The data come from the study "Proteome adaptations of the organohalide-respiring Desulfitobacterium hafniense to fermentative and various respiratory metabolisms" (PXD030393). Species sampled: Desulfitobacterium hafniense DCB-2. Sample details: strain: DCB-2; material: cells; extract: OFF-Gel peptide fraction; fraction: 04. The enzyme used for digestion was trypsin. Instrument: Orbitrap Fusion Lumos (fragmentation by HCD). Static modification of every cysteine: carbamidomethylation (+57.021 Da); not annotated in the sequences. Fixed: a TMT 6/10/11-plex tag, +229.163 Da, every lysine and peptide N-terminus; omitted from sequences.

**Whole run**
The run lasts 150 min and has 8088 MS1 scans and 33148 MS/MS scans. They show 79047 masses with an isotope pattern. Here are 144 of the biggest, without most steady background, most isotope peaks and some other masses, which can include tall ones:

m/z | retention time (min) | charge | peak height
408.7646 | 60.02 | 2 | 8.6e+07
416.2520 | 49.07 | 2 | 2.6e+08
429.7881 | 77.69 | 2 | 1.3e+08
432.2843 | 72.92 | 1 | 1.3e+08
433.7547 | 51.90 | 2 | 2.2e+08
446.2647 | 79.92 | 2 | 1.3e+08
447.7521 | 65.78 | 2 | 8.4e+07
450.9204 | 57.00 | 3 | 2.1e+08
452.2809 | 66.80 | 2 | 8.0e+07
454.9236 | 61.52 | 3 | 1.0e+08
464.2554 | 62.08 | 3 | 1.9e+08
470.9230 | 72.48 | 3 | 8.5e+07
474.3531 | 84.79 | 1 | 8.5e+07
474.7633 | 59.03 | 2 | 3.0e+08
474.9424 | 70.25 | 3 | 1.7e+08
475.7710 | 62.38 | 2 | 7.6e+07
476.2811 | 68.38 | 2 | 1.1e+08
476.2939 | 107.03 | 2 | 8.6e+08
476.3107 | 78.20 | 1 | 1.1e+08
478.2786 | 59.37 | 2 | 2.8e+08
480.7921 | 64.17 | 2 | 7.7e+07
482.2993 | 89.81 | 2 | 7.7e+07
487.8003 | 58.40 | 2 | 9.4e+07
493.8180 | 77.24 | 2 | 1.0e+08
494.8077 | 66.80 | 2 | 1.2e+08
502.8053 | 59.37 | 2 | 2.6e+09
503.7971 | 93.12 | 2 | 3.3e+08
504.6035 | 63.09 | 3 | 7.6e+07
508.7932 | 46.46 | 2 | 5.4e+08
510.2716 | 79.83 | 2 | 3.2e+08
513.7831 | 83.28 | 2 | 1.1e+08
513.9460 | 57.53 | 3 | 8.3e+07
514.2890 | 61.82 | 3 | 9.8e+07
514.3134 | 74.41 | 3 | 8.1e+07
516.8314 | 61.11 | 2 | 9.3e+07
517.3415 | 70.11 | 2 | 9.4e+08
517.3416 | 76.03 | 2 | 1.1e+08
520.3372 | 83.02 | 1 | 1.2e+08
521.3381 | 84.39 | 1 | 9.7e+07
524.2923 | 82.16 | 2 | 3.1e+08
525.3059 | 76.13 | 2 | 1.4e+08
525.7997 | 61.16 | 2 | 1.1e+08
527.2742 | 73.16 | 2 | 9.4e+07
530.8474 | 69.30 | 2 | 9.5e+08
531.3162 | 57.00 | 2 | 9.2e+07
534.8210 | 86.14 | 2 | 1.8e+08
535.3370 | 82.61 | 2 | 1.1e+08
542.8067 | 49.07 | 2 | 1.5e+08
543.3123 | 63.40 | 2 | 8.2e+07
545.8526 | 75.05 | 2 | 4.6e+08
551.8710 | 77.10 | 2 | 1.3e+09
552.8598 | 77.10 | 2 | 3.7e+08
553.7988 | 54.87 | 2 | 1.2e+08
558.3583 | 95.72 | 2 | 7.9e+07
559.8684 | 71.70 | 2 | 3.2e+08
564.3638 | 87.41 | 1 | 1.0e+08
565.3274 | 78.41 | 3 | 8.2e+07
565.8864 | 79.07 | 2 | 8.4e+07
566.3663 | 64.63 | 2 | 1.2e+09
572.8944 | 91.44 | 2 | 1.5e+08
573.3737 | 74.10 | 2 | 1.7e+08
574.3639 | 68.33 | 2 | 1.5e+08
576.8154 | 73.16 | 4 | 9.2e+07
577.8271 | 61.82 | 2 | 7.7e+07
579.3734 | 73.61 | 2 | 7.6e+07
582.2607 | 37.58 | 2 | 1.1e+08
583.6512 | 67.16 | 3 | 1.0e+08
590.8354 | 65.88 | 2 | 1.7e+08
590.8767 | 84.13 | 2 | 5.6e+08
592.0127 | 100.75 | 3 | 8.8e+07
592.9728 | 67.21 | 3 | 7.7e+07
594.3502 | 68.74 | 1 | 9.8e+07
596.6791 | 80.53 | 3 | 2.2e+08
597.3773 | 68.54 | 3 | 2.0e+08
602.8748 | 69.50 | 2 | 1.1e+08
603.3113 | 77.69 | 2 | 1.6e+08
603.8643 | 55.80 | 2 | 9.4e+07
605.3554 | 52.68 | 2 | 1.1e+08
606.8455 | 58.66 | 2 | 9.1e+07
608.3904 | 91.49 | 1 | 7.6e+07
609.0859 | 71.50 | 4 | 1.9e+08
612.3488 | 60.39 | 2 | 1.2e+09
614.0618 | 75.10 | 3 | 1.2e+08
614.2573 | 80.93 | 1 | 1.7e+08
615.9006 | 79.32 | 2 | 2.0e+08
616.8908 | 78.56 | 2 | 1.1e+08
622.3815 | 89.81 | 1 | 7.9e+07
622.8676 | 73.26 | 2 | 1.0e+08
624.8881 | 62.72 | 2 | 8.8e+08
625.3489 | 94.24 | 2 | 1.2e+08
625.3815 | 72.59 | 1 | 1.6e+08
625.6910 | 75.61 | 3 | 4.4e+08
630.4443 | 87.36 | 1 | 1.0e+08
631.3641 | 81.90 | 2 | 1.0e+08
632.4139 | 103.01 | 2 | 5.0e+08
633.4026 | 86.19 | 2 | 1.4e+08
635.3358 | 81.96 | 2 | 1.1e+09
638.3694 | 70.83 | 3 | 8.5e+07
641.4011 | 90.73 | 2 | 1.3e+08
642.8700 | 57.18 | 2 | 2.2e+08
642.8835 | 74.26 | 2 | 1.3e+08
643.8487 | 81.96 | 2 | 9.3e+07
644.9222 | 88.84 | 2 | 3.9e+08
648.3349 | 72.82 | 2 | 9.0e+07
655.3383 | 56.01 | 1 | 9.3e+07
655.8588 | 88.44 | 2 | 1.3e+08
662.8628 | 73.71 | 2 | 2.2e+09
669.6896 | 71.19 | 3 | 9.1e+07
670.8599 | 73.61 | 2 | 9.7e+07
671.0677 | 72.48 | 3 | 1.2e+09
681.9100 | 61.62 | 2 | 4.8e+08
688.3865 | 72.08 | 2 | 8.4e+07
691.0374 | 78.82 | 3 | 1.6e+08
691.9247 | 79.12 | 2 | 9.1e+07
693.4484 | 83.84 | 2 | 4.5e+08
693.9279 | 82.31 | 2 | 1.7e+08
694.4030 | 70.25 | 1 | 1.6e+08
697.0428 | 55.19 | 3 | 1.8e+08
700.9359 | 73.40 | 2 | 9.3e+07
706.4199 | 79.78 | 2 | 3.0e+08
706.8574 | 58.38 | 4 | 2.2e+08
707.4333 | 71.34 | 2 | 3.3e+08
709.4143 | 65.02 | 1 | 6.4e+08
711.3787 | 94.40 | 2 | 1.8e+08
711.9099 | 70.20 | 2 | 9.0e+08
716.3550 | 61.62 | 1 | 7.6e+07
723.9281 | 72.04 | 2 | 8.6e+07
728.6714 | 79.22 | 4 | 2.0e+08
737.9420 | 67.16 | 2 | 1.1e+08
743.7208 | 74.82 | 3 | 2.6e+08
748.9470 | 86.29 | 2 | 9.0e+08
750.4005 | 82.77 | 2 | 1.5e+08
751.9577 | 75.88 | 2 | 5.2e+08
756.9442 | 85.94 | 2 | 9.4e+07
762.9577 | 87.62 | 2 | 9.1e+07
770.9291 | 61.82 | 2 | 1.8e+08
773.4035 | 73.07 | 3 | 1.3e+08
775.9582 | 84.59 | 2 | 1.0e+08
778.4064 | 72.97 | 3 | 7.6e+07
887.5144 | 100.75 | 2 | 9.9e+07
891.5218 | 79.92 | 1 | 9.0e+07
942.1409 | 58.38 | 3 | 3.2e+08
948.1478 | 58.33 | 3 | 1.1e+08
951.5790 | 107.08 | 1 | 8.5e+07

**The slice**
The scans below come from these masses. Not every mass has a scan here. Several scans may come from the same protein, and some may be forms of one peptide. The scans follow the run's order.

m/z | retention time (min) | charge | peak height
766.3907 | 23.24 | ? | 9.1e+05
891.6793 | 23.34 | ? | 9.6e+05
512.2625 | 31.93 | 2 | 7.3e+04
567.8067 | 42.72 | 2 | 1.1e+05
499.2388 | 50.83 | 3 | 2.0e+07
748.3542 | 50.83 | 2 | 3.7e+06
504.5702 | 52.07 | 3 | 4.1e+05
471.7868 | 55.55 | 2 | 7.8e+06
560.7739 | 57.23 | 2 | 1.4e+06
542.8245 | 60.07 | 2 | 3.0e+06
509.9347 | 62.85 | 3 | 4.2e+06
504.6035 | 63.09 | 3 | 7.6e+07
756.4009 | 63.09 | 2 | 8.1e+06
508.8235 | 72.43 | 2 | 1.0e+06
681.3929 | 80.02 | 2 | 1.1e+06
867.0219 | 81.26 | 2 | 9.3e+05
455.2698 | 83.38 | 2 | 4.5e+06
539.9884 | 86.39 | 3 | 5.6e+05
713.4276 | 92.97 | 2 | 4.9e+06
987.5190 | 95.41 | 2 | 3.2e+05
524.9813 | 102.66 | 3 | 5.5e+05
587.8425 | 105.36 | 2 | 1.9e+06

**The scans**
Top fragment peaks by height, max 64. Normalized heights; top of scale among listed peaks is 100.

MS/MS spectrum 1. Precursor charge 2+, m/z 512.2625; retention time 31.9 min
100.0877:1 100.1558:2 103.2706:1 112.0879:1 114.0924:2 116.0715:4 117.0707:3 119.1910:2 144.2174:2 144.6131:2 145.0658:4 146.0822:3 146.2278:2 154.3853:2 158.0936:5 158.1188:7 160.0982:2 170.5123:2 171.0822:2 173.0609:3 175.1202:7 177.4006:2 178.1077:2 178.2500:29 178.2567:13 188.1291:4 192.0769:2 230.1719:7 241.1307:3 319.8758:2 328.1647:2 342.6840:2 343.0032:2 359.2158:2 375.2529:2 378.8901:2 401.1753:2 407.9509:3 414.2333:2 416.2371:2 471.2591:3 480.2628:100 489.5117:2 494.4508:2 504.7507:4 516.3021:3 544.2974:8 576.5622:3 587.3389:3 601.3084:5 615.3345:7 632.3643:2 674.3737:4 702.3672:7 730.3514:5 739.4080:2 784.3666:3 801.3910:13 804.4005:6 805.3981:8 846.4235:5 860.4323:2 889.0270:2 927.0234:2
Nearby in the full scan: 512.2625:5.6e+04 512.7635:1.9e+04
Potential peptides:
1. EGQASM[Oxidation]R (0.90)
Protein: Pyruvate, phosphate dikinase (Dhaf_4251, B8FUI7)
Fragment ions: 175.12 is y1; 359.22 is b1; 416.24 is b2; 544.30 is b3; 615.33 is b4; 702.37 is b5; 158.09 is y1-17; 601.31 is y6-64; 516.30 is a3; 587.34 is a4; 674.37 is a5; 480.26 is precursor-64^2; 112.09 is Imm-R-17; 230.17 is intact tag

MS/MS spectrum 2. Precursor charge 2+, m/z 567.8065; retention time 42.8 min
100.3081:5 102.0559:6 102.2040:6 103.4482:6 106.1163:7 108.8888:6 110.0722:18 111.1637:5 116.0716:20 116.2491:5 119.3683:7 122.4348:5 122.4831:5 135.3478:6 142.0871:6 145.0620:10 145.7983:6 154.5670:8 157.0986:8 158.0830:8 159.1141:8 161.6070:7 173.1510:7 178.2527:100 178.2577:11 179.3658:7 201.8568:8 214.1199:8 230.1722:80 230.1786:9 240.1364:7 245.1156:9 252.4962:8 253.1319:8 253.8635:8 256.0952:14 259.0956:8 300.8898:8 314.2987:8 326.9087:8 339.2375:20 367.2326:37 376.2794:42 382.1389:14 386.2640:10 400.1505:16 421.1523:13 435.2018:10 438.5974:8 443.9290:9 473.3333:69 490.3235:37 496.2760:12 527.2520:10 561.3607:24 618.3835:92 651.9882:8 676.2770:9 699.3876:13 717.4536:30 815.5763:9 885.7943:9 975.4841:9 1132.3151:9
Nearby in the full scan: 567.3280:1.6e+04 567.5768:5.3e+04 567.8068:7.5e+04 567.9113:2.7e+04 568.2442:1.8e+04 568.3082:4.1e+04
Potential peptides: not identified

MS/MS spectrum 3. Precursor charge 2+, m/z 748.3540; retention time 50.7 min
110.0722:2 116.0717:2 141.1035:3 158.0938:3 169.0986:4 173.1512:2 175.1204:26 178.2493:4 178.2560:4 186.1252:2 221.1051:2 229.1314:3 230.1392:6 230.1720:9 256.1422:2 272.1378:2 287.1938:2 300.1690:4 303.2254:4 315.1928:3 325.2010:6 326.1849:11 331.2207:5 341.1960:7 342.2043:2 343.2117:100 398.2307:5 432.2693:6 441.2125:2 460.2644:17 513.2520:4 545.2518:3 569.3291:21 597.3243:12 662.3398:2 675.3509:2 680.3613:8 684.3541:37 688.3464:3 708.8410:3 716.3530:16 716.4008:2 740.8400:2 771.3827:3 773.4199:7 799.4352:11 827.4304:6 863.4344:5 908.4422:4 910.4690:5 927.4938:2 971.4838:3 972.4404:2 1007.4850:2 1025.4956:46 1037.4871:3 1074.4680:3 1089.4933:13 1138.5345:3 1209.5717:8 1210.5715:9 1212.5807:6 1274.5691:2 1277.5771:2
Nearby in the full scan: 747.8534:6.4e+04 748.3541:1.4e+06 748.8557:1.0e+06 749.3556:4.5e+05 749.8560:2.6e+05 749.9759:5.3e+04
Potential peptides:
1. TEHM[Oxidation]FM[Oxidation]DPAR (0.99)
Protein: Pyruvate, phosphate dikinase (Dhaf_4251, B8FUI7)
Fragment ions: 175.12 is y1; 343.21 is y3; 331.22 is b1; 460.26 is b2; 597.32 is b3; 158.09 is y1-17; 229.13 is y2-17; 325.20 is y3-18; 326.18 is y3-17; 441.21 is y4-17; 688.35 is y6-64; 972.44 is y8-64; 680.36 is b4-64; 827.43 is b5-64; 1089.49 is b7-64; 303.23 is a1; 432.27 is a2; 569.33 is a3; 716.35 is precursor-64^2; 141.10 is internal PA-28; 169.10 is internal PA; 110.07 is Imm-H; 230.17 is intact tag

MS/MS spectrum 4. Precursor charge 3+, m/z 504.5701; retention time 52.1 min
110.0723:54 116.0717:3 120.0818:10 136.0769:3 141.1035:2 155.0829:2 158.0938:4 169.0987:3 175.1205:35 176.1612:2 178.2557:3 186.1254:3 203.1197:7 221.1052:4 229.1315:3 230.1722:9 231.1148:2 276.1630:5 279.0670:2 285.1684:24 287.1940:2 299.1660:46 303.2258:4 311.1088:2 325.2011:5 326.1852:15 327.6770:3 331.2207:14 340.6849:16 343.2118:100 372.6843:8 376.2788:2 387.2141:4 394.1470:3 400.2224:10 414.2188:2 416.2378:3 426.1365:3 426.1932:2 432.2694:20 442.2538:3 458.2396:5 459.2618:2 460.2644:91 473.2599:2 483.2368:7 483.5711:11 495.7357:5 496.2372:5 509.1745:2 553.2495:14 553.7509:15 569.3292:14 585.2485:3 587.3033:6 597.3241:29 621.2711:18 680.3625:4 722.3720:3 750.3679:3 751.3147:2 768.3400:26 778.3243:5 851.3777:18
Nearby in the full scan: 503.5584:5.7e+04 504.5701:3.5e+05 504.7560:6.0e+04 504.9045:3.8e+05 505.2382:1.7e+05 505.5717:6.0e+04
Relative to scan 3, the neutral mass is about 16.00 Da heavier. The peaks in common include that scan's b1, b2, b3, y1 and y3.
Potential peptides:
1. TEHM[Oxidation]FM[Dioxidation]DPAR (0.90)
Protein: Pyruvate, phosphate dikinase (Dhaf_4251, B8FUI7)
Fragment ions: 175.12 is y1; 343.21 is y3; 458.24 is y4; 621.27 is y5; 768.34 is y6; 331.22 is b1; 460.26 is b2; 597.32 is b3; 299.17 is b3^2; 372.68 is b4^2; 585.25 is b7^2; 158.09 is y1-17; 229.13 is y2-17; 325.20 is y3-18; 326.19 is y3-17; 751.31 is y6-17; 851.38 is y7-64; 442.25 is b2-18; 680.36 is b4-64; 303.23 is a1; 432.27 is a2; 569.33 is a3; 483.24 is precursor-64^3; 141.10 is internal PA-28; 169.10 is internal PA; 279.07 is internal M[Dioxidation]D; 311.11 is internal FM[Dioxidation]; 426.14 is internal FM[Dioxidation]D; 110.07 is Imm-H; 120.08 is Imm-F; 230.17 is intact tag; 483.57 is precursor-64^3 iso1

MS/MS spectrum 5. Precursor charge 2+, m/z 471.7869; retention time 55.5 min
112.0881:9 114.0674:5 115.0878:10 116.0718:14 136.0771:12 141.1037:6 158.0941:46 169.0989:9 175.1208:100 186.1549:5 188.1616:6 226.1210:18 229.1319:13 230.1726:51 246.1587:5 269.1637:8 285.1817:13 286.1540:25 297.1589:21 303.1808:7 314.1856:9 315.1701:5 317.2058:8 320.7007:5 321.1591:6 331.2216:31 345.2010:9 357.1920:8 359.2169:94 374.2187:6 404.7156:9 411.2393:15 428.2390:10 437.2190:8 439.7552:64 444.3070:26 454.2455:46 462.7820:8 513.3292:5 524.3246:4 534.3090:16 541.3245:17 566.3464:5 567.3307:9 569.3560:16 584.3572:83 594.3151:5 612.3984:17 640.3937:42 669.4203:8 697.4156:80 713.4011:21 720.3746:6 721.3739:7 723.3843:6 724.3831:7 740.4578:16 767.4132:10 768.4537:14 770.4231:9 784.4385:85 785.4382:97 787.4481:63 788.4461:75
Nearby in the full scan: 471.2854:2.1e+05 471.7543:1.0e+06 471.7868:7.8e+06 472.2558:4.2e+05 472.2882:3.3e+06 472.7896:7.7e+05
Potential peptides:
1. ELPAGAR (0.60)
Protein: Methionine--tRNA ligase (metG, B8FY31), if the peptide is right
Fragment ions: 175.12 is y1; 246.16 is y2; 303.18 is y3; 374.22 is y4; 584.36 is y6; 359.22 is b1; 569.36 is b3; 640.39 is b4; 697.42 is b5; 768.45 is b6; 158.09 is y1-17; 229.13 is y2-17; 286.15 is y3-17; 357.19 is y4-17; 454.25 is y5-17; 567.33 is y6-17; 331.22 is a1; 444.31 is a2; 612.40 is a4; 669.42 is a5; 740.46 is a6; 462.78 is precursor-18^2; 141.10 is internal PA-28; 169.10 is internal PA; 226.12 is internal PAG; 297.16 is internal PAGA; 112.09 is Imm-R-17; 230.17 is intact tag

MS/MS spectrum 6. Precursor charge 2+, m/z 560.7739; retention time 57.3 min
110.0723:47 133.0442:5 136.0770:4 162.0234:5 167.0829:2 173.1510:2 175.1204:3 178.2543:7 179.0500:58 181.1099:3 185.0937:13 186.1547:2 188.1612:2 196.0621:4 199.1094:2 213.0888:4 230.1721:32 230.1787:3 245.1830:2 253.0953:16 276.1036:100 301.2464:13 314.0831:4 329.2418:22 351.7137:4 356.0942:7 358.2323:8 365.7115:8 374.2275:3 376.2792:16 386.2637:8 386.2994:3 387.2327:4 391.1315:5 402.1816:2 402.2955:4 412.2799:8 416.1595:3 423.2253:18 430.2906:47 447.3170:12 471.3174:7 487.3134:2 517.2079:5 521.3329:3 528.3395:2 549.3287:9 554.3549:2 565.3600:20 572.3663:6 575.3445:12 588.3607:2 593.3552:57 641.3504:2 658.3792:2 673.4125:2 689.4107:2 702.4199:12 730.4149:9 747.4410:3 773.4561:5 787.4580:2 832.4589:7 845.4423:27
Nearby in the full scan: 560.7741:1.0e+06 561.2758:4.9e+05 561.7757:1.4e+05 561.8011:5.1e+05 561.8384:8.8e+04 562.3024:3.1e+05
Potential peptides:
1. VTYHDPC (0.98)
Protein: Glycolate oxidase iron-sulfur subunit (Dhaf_4517, B8FWM0)
Fragment ions: 179.05 is y1; 276.10 is y2; 391.13 is y3; 329.24 is b1; 430.29 is b2; 593.36 is b3; 730.41 is b4; 365.71 is b4^2; 845.44 is b5; 423.23 is b5^2; 412.28 is b2-18; 575.34 is b3-18; 301.25 is a1; 402.30 is a2; 565.36 is a3; 702.42 is a4; 185.09 is internal DP-28; 213.09 is internal DP; 253.10 is internal HD; 402.18 is internal TYH; 416.16 is internal YHD; 517.21 is internal TYHD; 110.07 is Imm-H; 133.04 is Imm-C(cam); 136.08 is Imm-Y; 230.17 is intact tag

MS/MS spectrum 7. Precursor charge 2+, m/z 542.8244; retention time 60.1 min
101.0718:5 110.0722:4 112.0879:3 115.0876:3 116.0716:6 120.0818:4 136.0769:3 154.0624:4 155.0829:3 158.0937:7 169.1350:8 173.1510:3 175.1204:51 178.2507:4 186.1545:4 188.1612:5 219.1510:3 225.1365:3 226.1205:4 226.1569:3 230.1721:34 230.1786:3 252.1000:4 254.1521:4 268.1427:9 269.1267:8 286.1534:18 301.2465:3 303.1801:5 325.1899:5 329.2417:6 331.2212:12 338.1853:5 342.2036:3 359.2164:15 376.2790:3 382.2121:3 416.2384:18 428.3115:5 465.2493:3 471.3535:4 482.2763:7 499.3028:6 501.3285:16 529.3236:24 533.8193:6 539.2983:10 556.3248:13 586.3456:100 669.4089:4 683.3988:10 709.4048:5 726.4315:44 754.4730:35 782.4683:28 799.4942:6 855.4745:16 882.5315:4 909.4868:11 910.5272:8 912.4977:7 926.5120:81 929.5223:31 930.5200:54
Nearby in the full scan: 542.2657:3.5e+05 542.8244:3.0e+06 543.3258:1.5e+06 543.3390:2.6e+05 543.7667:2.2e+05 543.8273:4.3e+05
Potential peptides:
1. EGLGPVQR (0.99)
Protein: Glycolate oxidase iron-sulfur subunit (Dhaf_4517, B8FWM0)
Fragment ions: 175.12 is y1; 303.18 is y2; 499.30 is y4; 556.32 is y5; 669.41 is y6; 726.43 is y7; 359.22 is b1; 416.24 is b2; 529.32 is b3; 586.35 is b4; 683.40 is b5; 782.47 is b6; 910.53 is b7; 158.09 is y1-17; 286.15 is y2-17; 482.28 is y4-17; 539.30 is y5-17; 709.40 is y7-17; 331.22 is a1; 501.33 is a3; 754.47 is a6; 882.53 is a7; 533.82 is precursor-18^2; 155.08 is internal GP; 254.15 is internal GPV; 325.19 is internal PVQ; 382.21 is internal GPVQ; 101.07 is Imm-Q; 112.09 is Imm-R-17; 230.17 is intact tag

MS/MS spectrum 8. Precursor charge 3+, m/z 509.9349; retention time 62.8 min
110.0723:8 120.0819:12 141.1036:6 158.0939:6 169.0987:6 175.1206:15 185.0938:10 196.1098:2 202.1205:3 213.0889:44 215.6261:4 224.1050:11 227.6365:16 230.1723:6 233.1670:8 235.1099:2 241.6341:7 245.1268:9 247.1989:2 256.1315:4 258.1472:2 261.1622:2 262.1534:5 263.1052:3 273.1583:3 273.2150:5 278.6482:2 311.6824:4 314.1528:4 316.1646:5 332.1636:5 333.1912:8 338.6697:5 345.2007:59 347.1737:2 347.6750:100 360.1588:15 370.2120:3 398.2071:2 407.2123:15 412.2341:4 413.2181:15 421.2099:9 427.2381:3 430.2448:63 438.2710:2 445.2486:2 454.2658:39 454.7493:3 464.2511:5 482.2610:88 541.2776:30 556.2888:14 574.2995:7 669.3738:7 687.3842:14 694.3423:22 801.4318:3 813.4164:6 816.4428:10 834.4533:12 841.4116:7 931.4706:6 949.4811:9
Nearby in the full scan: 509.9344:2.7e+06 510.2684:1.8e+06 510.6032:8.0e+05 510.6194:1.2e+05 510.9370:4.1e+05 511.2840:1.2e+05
Potential peptides: unidentified

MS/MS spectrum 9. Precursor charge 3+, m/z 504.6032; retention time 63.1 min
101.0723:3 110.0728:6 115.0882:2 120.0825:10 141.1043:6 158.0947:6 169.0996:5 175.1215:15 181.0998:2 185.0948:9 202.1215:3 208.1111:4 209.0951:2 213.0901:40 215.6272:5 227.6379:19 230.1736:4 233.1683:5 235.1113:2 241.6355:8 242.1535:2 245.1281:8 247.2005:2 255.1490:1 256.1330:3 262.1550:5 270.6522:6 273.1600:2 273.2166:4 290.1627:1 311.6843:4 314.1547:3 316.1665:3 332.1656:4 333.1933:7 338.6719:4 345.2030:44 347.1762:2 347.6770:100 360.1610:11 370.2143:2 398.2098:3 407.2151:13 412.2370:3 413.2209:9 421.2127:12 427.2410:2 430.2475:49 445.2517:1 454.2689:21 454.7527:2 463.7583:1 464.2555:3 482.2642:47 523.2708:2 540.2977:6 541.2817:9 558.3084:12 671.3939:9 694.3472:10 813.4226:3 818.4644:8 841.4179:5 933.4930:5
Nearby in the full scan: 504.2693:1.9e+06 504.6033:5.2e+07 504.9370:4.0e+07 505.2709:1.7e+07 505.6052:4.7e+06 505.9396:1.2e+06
Potential peptides:
1. DHPDFIQPASR (0.99)
Protein: Methionine--tRNA ligase (metG, B8FY31)
Fragment ions: 175.12 is y1; 262.16 is y2; 333.19 is y3; 430.25 is y4; 215.63 is y4^2; 558.31 is y5; 671.39 is y6; 818.46 is y7; 933.49 is y8; 345.20 is b1; 482.26 is b2; 241.64 is b2^2; 290.16 is b3^2; 694.35 is b4; 347.68 is b4^2; 841.42 is b5; 421.21 is b5^2; 158.09 is y1-17; 245.13 is y2-17; 316.17 is y3-17; 412.24 is y4-18; 413.22 is y4-17; 540.30 is y5-18; 541.28 is y5-17; 270.65 is y5-18^2; 464.26 is b2-18; 338.67 is b4-18^2; 454.27 is a2; 813.42 is a5; 141.10 is internal PA-28; 169.10 is internal PA; 185.09 is internal PD-28; 213.09 is internal PD; 242.15 is internal IQ; 256.13 is internal PAS; 360.16 is internal PDF; 101.07 is Imm-Q; 110.07 is Imm-H; 120.08 is Imm-F; 230.17 is intact tag

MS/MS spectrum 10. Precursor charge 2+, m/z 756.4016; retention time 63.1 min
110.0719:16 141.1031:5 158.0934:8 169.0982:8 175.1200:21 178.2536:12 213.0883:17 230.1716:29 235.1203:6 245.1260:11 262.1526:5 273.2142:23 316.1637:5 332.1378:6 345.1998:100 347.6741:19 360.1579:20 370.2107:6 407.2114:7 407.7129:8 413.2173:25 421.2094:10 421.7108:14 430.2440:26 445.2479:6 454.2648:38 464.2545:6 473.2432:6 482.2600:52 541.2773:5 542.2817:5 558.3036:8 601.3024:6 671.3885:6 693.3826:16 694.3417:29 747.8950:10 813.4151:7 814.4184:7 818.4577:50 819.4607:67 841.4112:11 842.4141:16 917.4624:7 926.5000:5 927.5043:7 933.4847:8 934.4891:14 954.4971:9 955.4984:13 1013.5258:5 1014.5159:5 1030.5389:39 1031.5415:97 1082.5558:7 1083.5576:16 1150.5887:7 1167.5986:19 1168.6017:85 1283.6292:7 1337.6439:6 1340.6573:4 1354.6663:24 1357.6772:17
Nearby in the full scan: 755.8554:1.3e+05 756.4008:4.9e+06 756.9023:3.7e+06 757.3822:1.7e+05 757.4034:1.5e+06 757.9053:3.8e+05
Same neutral mass as scan 9, at another charge and at about the same time. Recurring here: scan 9's b5^2, y1, y2, y4, y5, y6, y7 and y8.
Potential peptides:
1. DHPDFIQPASR (0.99)
Protein: Methionine--tRNA ligase (metG, B8FY31)
Fragment ions: 175.12 is y1; 262.15 is y2; 430.24 is y4; 558.30 is y5; 671.39 is y6; 818.46 is y7; 933.48 is y8; 1030.54 is y9; 1167.60 is y10; 345.20 is b1; 482.26 is b2; 694.34 is b4; 841.41 is b5; 421.21 is b5^2; 954.50 is b6; 1082.56 is b7; 158.09 is y1-17; 245.13 is y2-17; 316.16 is y3-17; 413.22 is y4-17; 541.28 is y5-17; 454.26 is a2; 813.42 is a5; 926.50 is a6; 141.10 is internal PA-28; 169.10 is internal PA; 213.09 is internal PD; 235.12 is internal HP; 360.16 is internal PDF; 473.24 is internal PDFI; 601.30 is internal PDFIQ; 110.07 is Imm-H; 230.17 is intact tag; 814.42 is a5 iso1

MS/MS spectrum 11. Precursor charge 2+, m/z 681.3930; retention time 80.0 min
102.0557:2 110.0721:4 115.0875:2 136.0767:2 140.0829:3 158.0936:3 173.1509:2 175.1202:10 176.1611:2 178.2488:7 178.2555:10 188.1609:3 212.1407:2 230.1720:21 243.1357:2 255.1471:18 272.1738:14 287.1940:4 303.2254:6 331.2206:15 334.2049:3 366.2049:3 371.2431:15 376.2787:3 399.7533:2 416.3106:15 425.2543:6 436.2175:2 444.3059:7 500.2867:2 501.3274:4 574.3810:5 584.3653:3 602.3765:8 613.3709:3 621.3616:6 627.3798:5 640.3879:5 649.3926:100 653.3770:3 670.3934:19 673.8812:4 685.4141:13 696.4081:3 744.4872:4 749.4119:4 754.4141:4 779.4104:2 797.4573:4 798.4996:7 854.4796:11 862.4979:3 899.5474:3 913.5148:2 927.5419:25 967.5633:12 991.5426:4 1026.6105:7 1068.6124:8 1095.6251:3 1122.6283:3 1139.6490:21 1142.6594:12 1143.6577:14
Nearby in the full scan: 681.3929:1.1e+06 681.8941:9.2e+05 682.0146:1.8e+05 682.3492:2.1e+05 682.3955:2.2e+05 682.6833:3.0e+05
Potential peptides:
1. TIGTM[Oxidation]IEVPR (0.99)
Protein: Pyruvate, phosphate dikinase (Dhaf_4251, B8FUI7)
Fragment ions: 175.12 is y1; 272.17 is y2; 371.24 is y3; 500.29 is y4; 613.37 is y5; 331.22 is b1; 444.31 is b2; 501.33 is b3; 602.38 is b4; 749.41 is b5; 862.50 is b6; 991.54 is b7; 158.09 is y1-17; 255.15 is y2-17; 696.41 is y6-64; 797.46 is y7-64; 854.48 is y8-64; 967.56 is y9-64; 584.37 is b4-18; 685.41 is b5-64; 798.50 is b6-64; 927.54 is b7-64; 1026.61 is b8-64; 303.23 is a1; 416.31 is a2; 574.38 is a4; 649.39 is precursor-64^2; 102.06 is Imm-E; 230.17 is intact tag

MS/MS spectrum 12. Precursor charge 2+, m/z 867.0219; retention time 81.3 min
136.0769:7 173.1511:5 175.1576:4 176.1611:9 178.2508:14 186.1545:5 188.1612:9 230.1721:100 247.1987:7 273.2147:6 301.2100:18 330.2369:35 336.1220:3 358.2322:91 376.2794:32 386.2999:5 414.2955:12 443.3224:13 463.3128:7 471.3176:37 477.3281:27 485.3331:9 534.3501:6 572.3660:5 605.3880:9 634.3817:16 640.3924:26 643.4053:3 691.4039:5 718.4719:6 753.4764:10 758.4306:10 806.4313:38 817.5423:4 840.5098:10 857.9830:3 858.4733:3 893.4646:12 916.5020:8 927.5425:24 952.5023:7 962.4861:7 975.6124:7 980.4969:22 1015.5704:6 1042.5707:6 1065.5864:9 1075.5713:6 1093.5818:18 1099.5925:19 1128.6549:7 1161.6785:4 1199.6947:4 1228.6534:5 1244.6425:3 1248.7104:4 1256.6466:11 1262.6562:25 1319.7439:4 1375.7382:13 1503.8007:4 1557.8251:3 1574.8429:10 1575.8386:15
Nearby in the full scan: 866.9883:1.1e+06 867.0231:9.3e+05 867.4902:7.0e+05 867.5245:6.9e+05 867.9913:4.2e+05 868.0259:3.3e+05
Potential peptides:
1. AIASADGTVIAASK (0.99)
Protein: CDP-diacylglycerol--glycerol-3-phosphate 3-phosphatidyltransferase (Dhaf_3123, B8G085)
Fragment ions: 376.28 is y1; 463.31 is y2; 534.35 is y3; 605.39 is y4; 718.47 is y5; 817.54 is y6; 975.61 is y8; 1161.68 is y10; 1248.71 is y11; 1319.74 is y12; 301.21 is b1; 414.30 is b2; 485.33 is b3; 572.37 is b4; 643.41 is b5; 758.43 is b6; 916.50 is b8; 1015.57 is b9; 1128.65 is b10; 1199.69 is b11; 273.21 is a1; 386.30 is a2; 230.17 is intact tag
Probable second peptide in the scan: QIYGDSSLYTK (2+, m/z 866.99): 471.32 is b2; 477.33 is y2; 634.38 is b3; 640.39 is y3; 691.40 is b4; 753.48 is y4; 806.43 is b5; 840.51 is y5; 893.46 is b6; 927.54 is y6; 980.50 is b7; 1042.57 is y7; 1093.58 is b8; 1099.59 is y8; 1256.65 is b9; 1262.66 is y9; 1375.74 is y10

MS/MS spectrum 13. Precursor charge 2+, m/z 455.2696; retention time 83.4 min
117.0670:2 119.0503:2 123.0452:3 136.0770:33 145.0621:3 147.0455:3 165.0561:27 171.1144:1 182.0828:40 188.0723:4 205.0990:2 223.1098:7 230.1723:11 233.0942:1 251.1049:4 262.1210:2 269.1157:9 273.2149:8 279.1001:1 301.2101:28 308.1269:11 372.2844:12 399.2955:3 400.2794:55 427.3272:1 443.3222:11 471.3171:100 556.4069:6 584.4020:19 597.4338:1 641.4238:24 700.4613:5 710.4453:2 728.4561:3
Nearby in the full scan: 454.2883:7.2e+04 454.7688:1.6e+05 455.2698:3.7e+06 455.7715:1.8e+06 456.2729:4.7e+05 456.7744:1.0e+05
Potential peptides:
1. AVALGSY (0.65)
2. AVALSGY (0.10)
Two adjacent residues could be the other way round.
Fragment ions, assuming the first: 182.08 is y1; 269.12 is y2; 301.21 is b1; 400.28 is b2; 471.32 is b3; 584.40 is b4; 641.42 is b5; 728.46 is b6; 251.10 is y2-18; 308.13 is y3-18; 710.45 is b6-18; 273.21 is a1; 372.28 is a2; 443.32 is a3; 556.41 is a4; 700.46 is a6; 117.07 is internal GS-28; 145.06 is internal GS; 171.11 is internal VA; 136.08 is Imm-Y; 230.17 is intact tag

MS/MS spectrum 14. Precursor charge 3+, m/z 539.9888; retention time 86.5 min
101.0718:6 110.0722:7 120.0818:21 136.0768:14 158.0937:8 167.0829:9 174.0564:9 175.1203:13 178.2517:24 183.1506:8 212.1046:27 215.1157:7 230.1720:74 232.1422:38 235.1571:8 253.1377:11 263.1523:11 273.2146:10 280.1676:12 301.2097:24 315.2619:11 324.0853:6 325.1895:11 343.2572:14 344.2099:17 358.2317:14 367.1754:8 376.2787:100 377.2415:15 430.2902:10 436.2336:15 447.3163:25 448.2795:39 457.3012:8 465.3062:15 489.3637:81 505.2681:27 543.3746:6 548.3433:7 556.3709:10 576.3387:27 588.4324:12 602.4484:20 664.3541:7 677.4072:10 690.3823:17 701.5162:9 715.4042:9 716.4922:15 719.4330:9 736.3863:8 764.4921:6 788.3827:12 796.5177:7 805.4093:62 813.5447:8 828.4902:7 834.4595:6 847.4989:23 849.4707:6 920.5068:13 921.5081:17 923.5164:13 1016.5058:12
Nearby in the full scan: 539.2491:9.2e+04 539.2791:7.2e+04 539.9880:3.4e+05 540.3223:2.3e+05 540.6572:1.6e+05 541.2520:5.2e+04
Potential peptides:
1. AFQNDPNLLK (0.99)
Protein: O-antigen polymerase (Dhaf_4478, B8FWI1)
Fragment ions: 376.28 is y1; 489.36 is y2; 602.45 is y3; 716.49 is y4; 813.54 is y5; 301.21 is b1; 448.28 is b2; 576.34 is b3; 690.38 is b4; 805.41 is b5; 1016.51 is b7; 796.52 is y5-17; 788.38 is b5-17; 273.21 is a1; 548.34 is a3; 212.10 is internal PN; 325.19 is internal PNL; 101.07 is Imm-Q; 120.08 is Imm-F; 230.17 is intact tag

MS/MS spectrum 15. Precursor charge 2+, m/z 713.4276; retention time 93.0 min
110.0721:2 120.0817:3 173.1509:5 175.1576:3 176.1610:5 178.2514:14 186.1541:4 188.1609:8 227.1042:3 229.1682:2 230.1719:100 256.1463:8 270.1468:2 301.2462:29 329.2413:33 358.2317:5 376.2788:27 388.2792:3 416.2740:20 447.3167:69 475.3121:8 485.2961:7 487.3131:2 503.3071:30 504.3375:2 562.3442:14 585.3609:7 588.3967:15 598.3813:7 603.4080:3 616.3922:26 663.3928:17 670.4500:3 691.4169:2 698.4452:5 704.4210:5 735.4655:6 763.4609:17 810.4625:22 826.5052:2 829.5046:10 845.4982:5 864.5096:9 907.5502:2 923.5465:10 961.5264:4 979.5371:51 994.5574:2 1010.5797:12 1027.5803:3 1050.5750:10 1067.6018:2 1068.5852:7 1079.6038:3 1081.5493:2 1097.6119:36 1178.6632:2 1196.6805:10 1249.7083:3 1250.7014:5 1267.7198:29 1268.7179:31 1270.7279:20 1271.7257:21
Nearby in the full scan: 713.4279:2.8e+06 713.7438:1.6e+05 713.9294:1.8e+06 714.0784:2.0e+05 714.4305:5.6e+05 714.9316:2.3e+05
Potential peptides:
1. VSSLFTDAK (0.99)
Protein: O-antigen polymerase (Dhaf_4478, B8FWI1)
Fragment ions: 376.28 is y1; 447.32 is y2; 562.34 is y3; 663.39 is y4; 810.46 is y5; 923.55 is y6; 1010.58 is y7; 1097.61 is y8; 329.24 is b1; 416.27 is b2; 503.31 is b3; 616.39 is b4; 763.46 is b5; 864.51 is b6; 979.54 is b7; 1050.58 is b8; 1079.60 is y8-18; 485.30 is b3-18; 598.38 is b4-18; 961.53 is b7-18; 301.25 is a1; 388.28 is a2; 475.31 is a3; 588.40 is a4; 735.47 is a5; 704.42 is precursor-18^2; 120.08 is Imm-F; 230.17 is intact tag

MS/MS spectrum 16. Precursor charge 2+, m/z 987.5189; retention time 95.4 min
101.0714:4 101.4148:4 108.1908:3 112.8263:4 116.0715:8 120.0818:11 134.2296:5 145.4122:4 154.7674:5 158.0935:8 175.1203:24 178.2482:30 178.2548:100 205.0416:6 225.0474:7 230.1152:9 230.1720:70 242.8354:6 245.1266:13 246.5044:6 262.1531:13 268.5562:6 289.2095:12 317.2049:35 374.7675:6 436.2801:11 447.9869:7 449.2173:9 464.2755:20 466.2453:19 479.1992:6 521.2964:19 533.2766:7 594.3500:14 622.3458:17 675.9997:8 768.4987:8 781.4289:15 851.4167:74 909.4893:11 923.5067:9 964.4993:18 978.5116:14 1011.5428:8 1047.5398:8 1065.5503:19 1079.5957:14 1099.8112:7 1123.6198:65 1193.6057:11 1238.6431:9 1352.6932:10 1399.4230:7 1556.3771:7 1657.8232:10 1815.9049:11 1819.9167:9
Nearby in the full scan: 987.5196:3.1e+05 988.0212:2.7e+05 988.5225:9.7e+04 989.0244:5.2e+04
Potential peptides:
1. SFGTNDLTQTTLGFSR (0.99)
Protein: Pyruvate, phosphate dikinase (Dhaf_4251, B8FUI7)
Fragment ions: 175.12 is y1; 262.15 is y2; 466.25 is y4; 781.43 is y7; 909.49 is y8; 1123.62 is y10; 1238.64 is y11; 1352.69 is y12; 1657.82 is y15; 317.20 is b1; 464.28 is b2; 521.30 is b3; 622.35 is b4; 851.42 is b6; 964.50 is b7; 1065.55 is b8; 1193.61 is b9; 158.09 is y1-17; 245.13 is y2-17; 449.22 is y4-17; 1047.54 is b8-18; 289.21 is a1; 436.28 is a2; 594.35 is a4; 978.51 is precursor-18^2; 230.12 is internal TQ; 101.07 is Imm-Q; 120.08 is Imm-F; 230.17 is intact tag

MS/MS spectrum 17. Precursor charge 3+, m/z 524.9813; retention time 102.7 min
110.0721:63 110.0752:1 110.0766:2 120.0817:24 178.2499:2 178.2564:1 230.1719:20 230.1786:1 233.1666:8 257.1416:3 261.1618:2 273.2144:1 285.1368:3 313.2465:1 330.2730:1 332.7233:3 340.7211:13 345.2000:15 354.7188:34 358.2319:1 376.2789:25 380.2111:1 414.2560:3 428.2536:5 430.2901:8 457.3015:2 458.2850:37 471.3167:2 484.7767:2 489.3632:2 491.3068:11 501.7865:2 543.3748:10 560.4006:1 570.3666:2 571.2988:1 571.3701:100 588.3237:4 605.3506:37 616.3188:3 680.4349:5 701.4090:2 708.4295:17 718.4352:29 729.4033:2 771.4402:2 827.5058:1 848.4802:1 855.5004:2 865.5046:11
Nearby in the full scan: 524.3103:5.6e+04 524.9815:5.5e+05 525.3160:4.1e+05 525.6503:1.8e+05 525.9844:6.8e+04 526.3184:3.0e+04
Potential peptides:
1. DLLHFLNDK (0.99)
Protein: Cell division protein (Dhaf_2994, B8FYU4)
Fragment ions: 376.28 is y1; 491.31 is y2; 605.35 is y3; 718.44 is y4; 865.50 is y5; 501.79 is y6^2; 345.20 is b1; 458.29 is b2; 571.37 is b3; 708.43 is b4; 354.72 is b4^2; 855.50 is b5; 428.25 is b5^2; 588.32 is y3-17; 701.41 is y4-17; 848.48 is y5-17; 430.29 is a2; 543.37 is a3; 680.43 is a4; 827.51 is a5; 233.17 is internal FL-28; 257.14 is internal HF-28; 261.16 is internal FL; 285.14 is internal HF; 110.07 is Imm-H; 120.08 is Imm-F; 230.17 is intact tag

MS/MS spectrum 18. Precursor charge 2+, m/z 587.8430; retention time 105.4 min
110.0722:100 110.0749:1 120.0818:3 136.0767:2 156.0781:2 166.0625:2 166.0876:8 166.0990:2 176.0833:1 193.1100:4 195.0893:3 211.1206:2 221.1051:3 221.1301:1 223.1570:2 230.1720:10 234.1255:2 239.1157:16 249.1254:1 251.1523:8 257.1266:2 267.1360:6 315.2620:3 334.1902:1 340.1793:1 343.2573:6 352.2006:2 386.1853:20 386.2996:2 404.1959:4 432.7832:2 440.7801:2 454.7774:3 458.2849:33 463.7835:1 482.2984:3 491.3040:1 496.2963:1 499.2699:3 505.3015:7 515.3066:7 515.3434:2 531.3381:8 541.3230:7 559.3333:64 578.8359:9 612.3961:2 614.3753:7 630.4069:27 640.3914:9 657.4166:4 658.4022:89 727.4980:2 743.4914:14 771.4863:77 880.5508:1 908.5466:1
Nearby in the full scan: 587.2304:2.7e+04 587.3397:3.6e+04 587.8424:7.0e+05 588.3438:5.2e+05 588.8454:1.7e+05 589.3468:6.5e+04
Potential peptides:
1. LDTVLHTF (0.99)
Protein: Methionine--tRNA ligase (metG, B8FY31)
Fragment ions: 166.09 is y1; 267.14 is y2; 404.20 is y3; 343.26 is b1; 458.28 is b2; 559.33 is b3; 658.40 is b4; 771.49 is b5; 908.55 is b6; 454.78 is b6^2; 505.30 is b7^2; 249.13 is y2-18; 386.19 is y3-18; 499.27 is y4-18; 541.32 is b3-18; 640.39 is b4-18; 496.30 is b7-18^2; 315.26 is a1; 531.34 is a3; 630.41 is a4; 743.49 is a5; 880.55 is a6; 578.84 is precursor-18^2; 211.12 is internal HT-28; 221.11 is internal HT-18; 223.16 is internal LH-28; 239.12 is internal HT; 251.15 is internal LH; 334.19 is internal LHT-18; 352.20 is internal LHT; 110.07 is Imm-H; 120.08 is Imm-F; 230.17 is intact tag

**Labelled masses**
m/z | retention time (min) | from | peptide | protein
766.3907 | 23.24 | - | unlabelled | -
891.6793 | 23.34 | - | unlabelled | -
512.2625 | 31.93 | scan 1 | EGQASM[Oxidation]R | Pyruvate, phosphate dikinase (B8FUI7)
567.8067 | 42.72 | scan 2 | unlabelled | -
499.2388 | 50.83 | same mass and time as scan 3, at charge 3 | TEHM[Oxidation]FM[Oxidation]DPAR | Pyruvate, phosphate dikinase (B8FUI7)
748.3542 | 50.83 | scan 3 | TEHM[Oxidation]FM[Oxidation]DPAR | Pyruvate, phosphate dikinase (B8FUI7)
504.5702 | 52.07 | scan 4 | TEHM[Oxidation]FM[Dioxidation]DPAR | Pyruvate, phosphate dikinase (B8FUI7)
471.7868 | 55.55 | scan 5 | ELPAGAR (uncertain) | metG, if the peptide is right
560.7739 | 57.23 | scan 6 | VTYHDPC | Glycolate oxidase iron-sulfur subunit (B8FWM0)
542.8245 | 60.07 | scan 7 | EGLGPVQR | Glycolate oxidase iron-sulfur subunit (B8FWM0)
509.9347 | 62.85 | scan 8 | unlabelled | -
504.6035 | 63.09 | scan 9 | DHPDFIQPASR | metG
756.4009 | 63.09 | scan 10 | DHPDFIQPASR | metG
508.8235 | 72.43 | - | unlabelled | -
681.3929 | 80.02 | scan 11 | TIGTM[Oxidation]IEVPR | Pyruvate, phosphate dikinase (B8FUI7)
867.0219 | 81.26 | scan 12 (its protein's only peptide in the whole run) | AIASADGTVIAASK | CDP-diacylglycerol--glycerol-3-phosphate 3-phosphatidyltransferase (B8G085) (rests on one peptide)
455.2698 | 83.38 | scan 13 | AVALGSY (uncertain) | -
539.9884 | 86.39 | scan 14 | AFQNDPNLLK | O-antigen polymerase (B8FWI1)
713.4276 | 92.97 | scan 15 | VSSLFTDAK | O-antigen polymerase (B8FWI1)
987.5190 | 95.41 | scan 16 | SFGTNDLTQTTLGFSR | Pyruvate, phosphate dikinase (B8FUI7)
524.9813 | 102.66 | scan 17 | DLLHFLNDK | Cell division protein (B8FYU4)
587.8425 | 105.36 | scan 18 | LDTVLHTF | metG

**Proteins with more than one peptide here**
- Scans 1, 3, 4, 11 and 16: 4 peptides of Pyruvate, phosphate dikinase (Dhaf_4251, B8FUI7). These scans cover residues 11-17, 560-569, 744-753 and 769-784 of its 882 residues.
- Scans 6 and 7: 2 peptides of Glycolate oxidase iron-sulfur subunit (Dhaf_4517, B8FWM0). These scans cover residues 305-312 and 314-320 of its 434 residues.
- Scans 9, 10 and 18: 2 peptides of Methionine--tRNA ligase (metG, B8FY31). These scans cover residues 176-186 and 439-446 of its 647 residues. Scan 5 may belong here too.
- Scans 14 and 15: 2 peptides of O-antigen polymerase (Dhaf_4478, B8FWI1). These scans cover residues 77-86 and 316-324 of its 608 residues.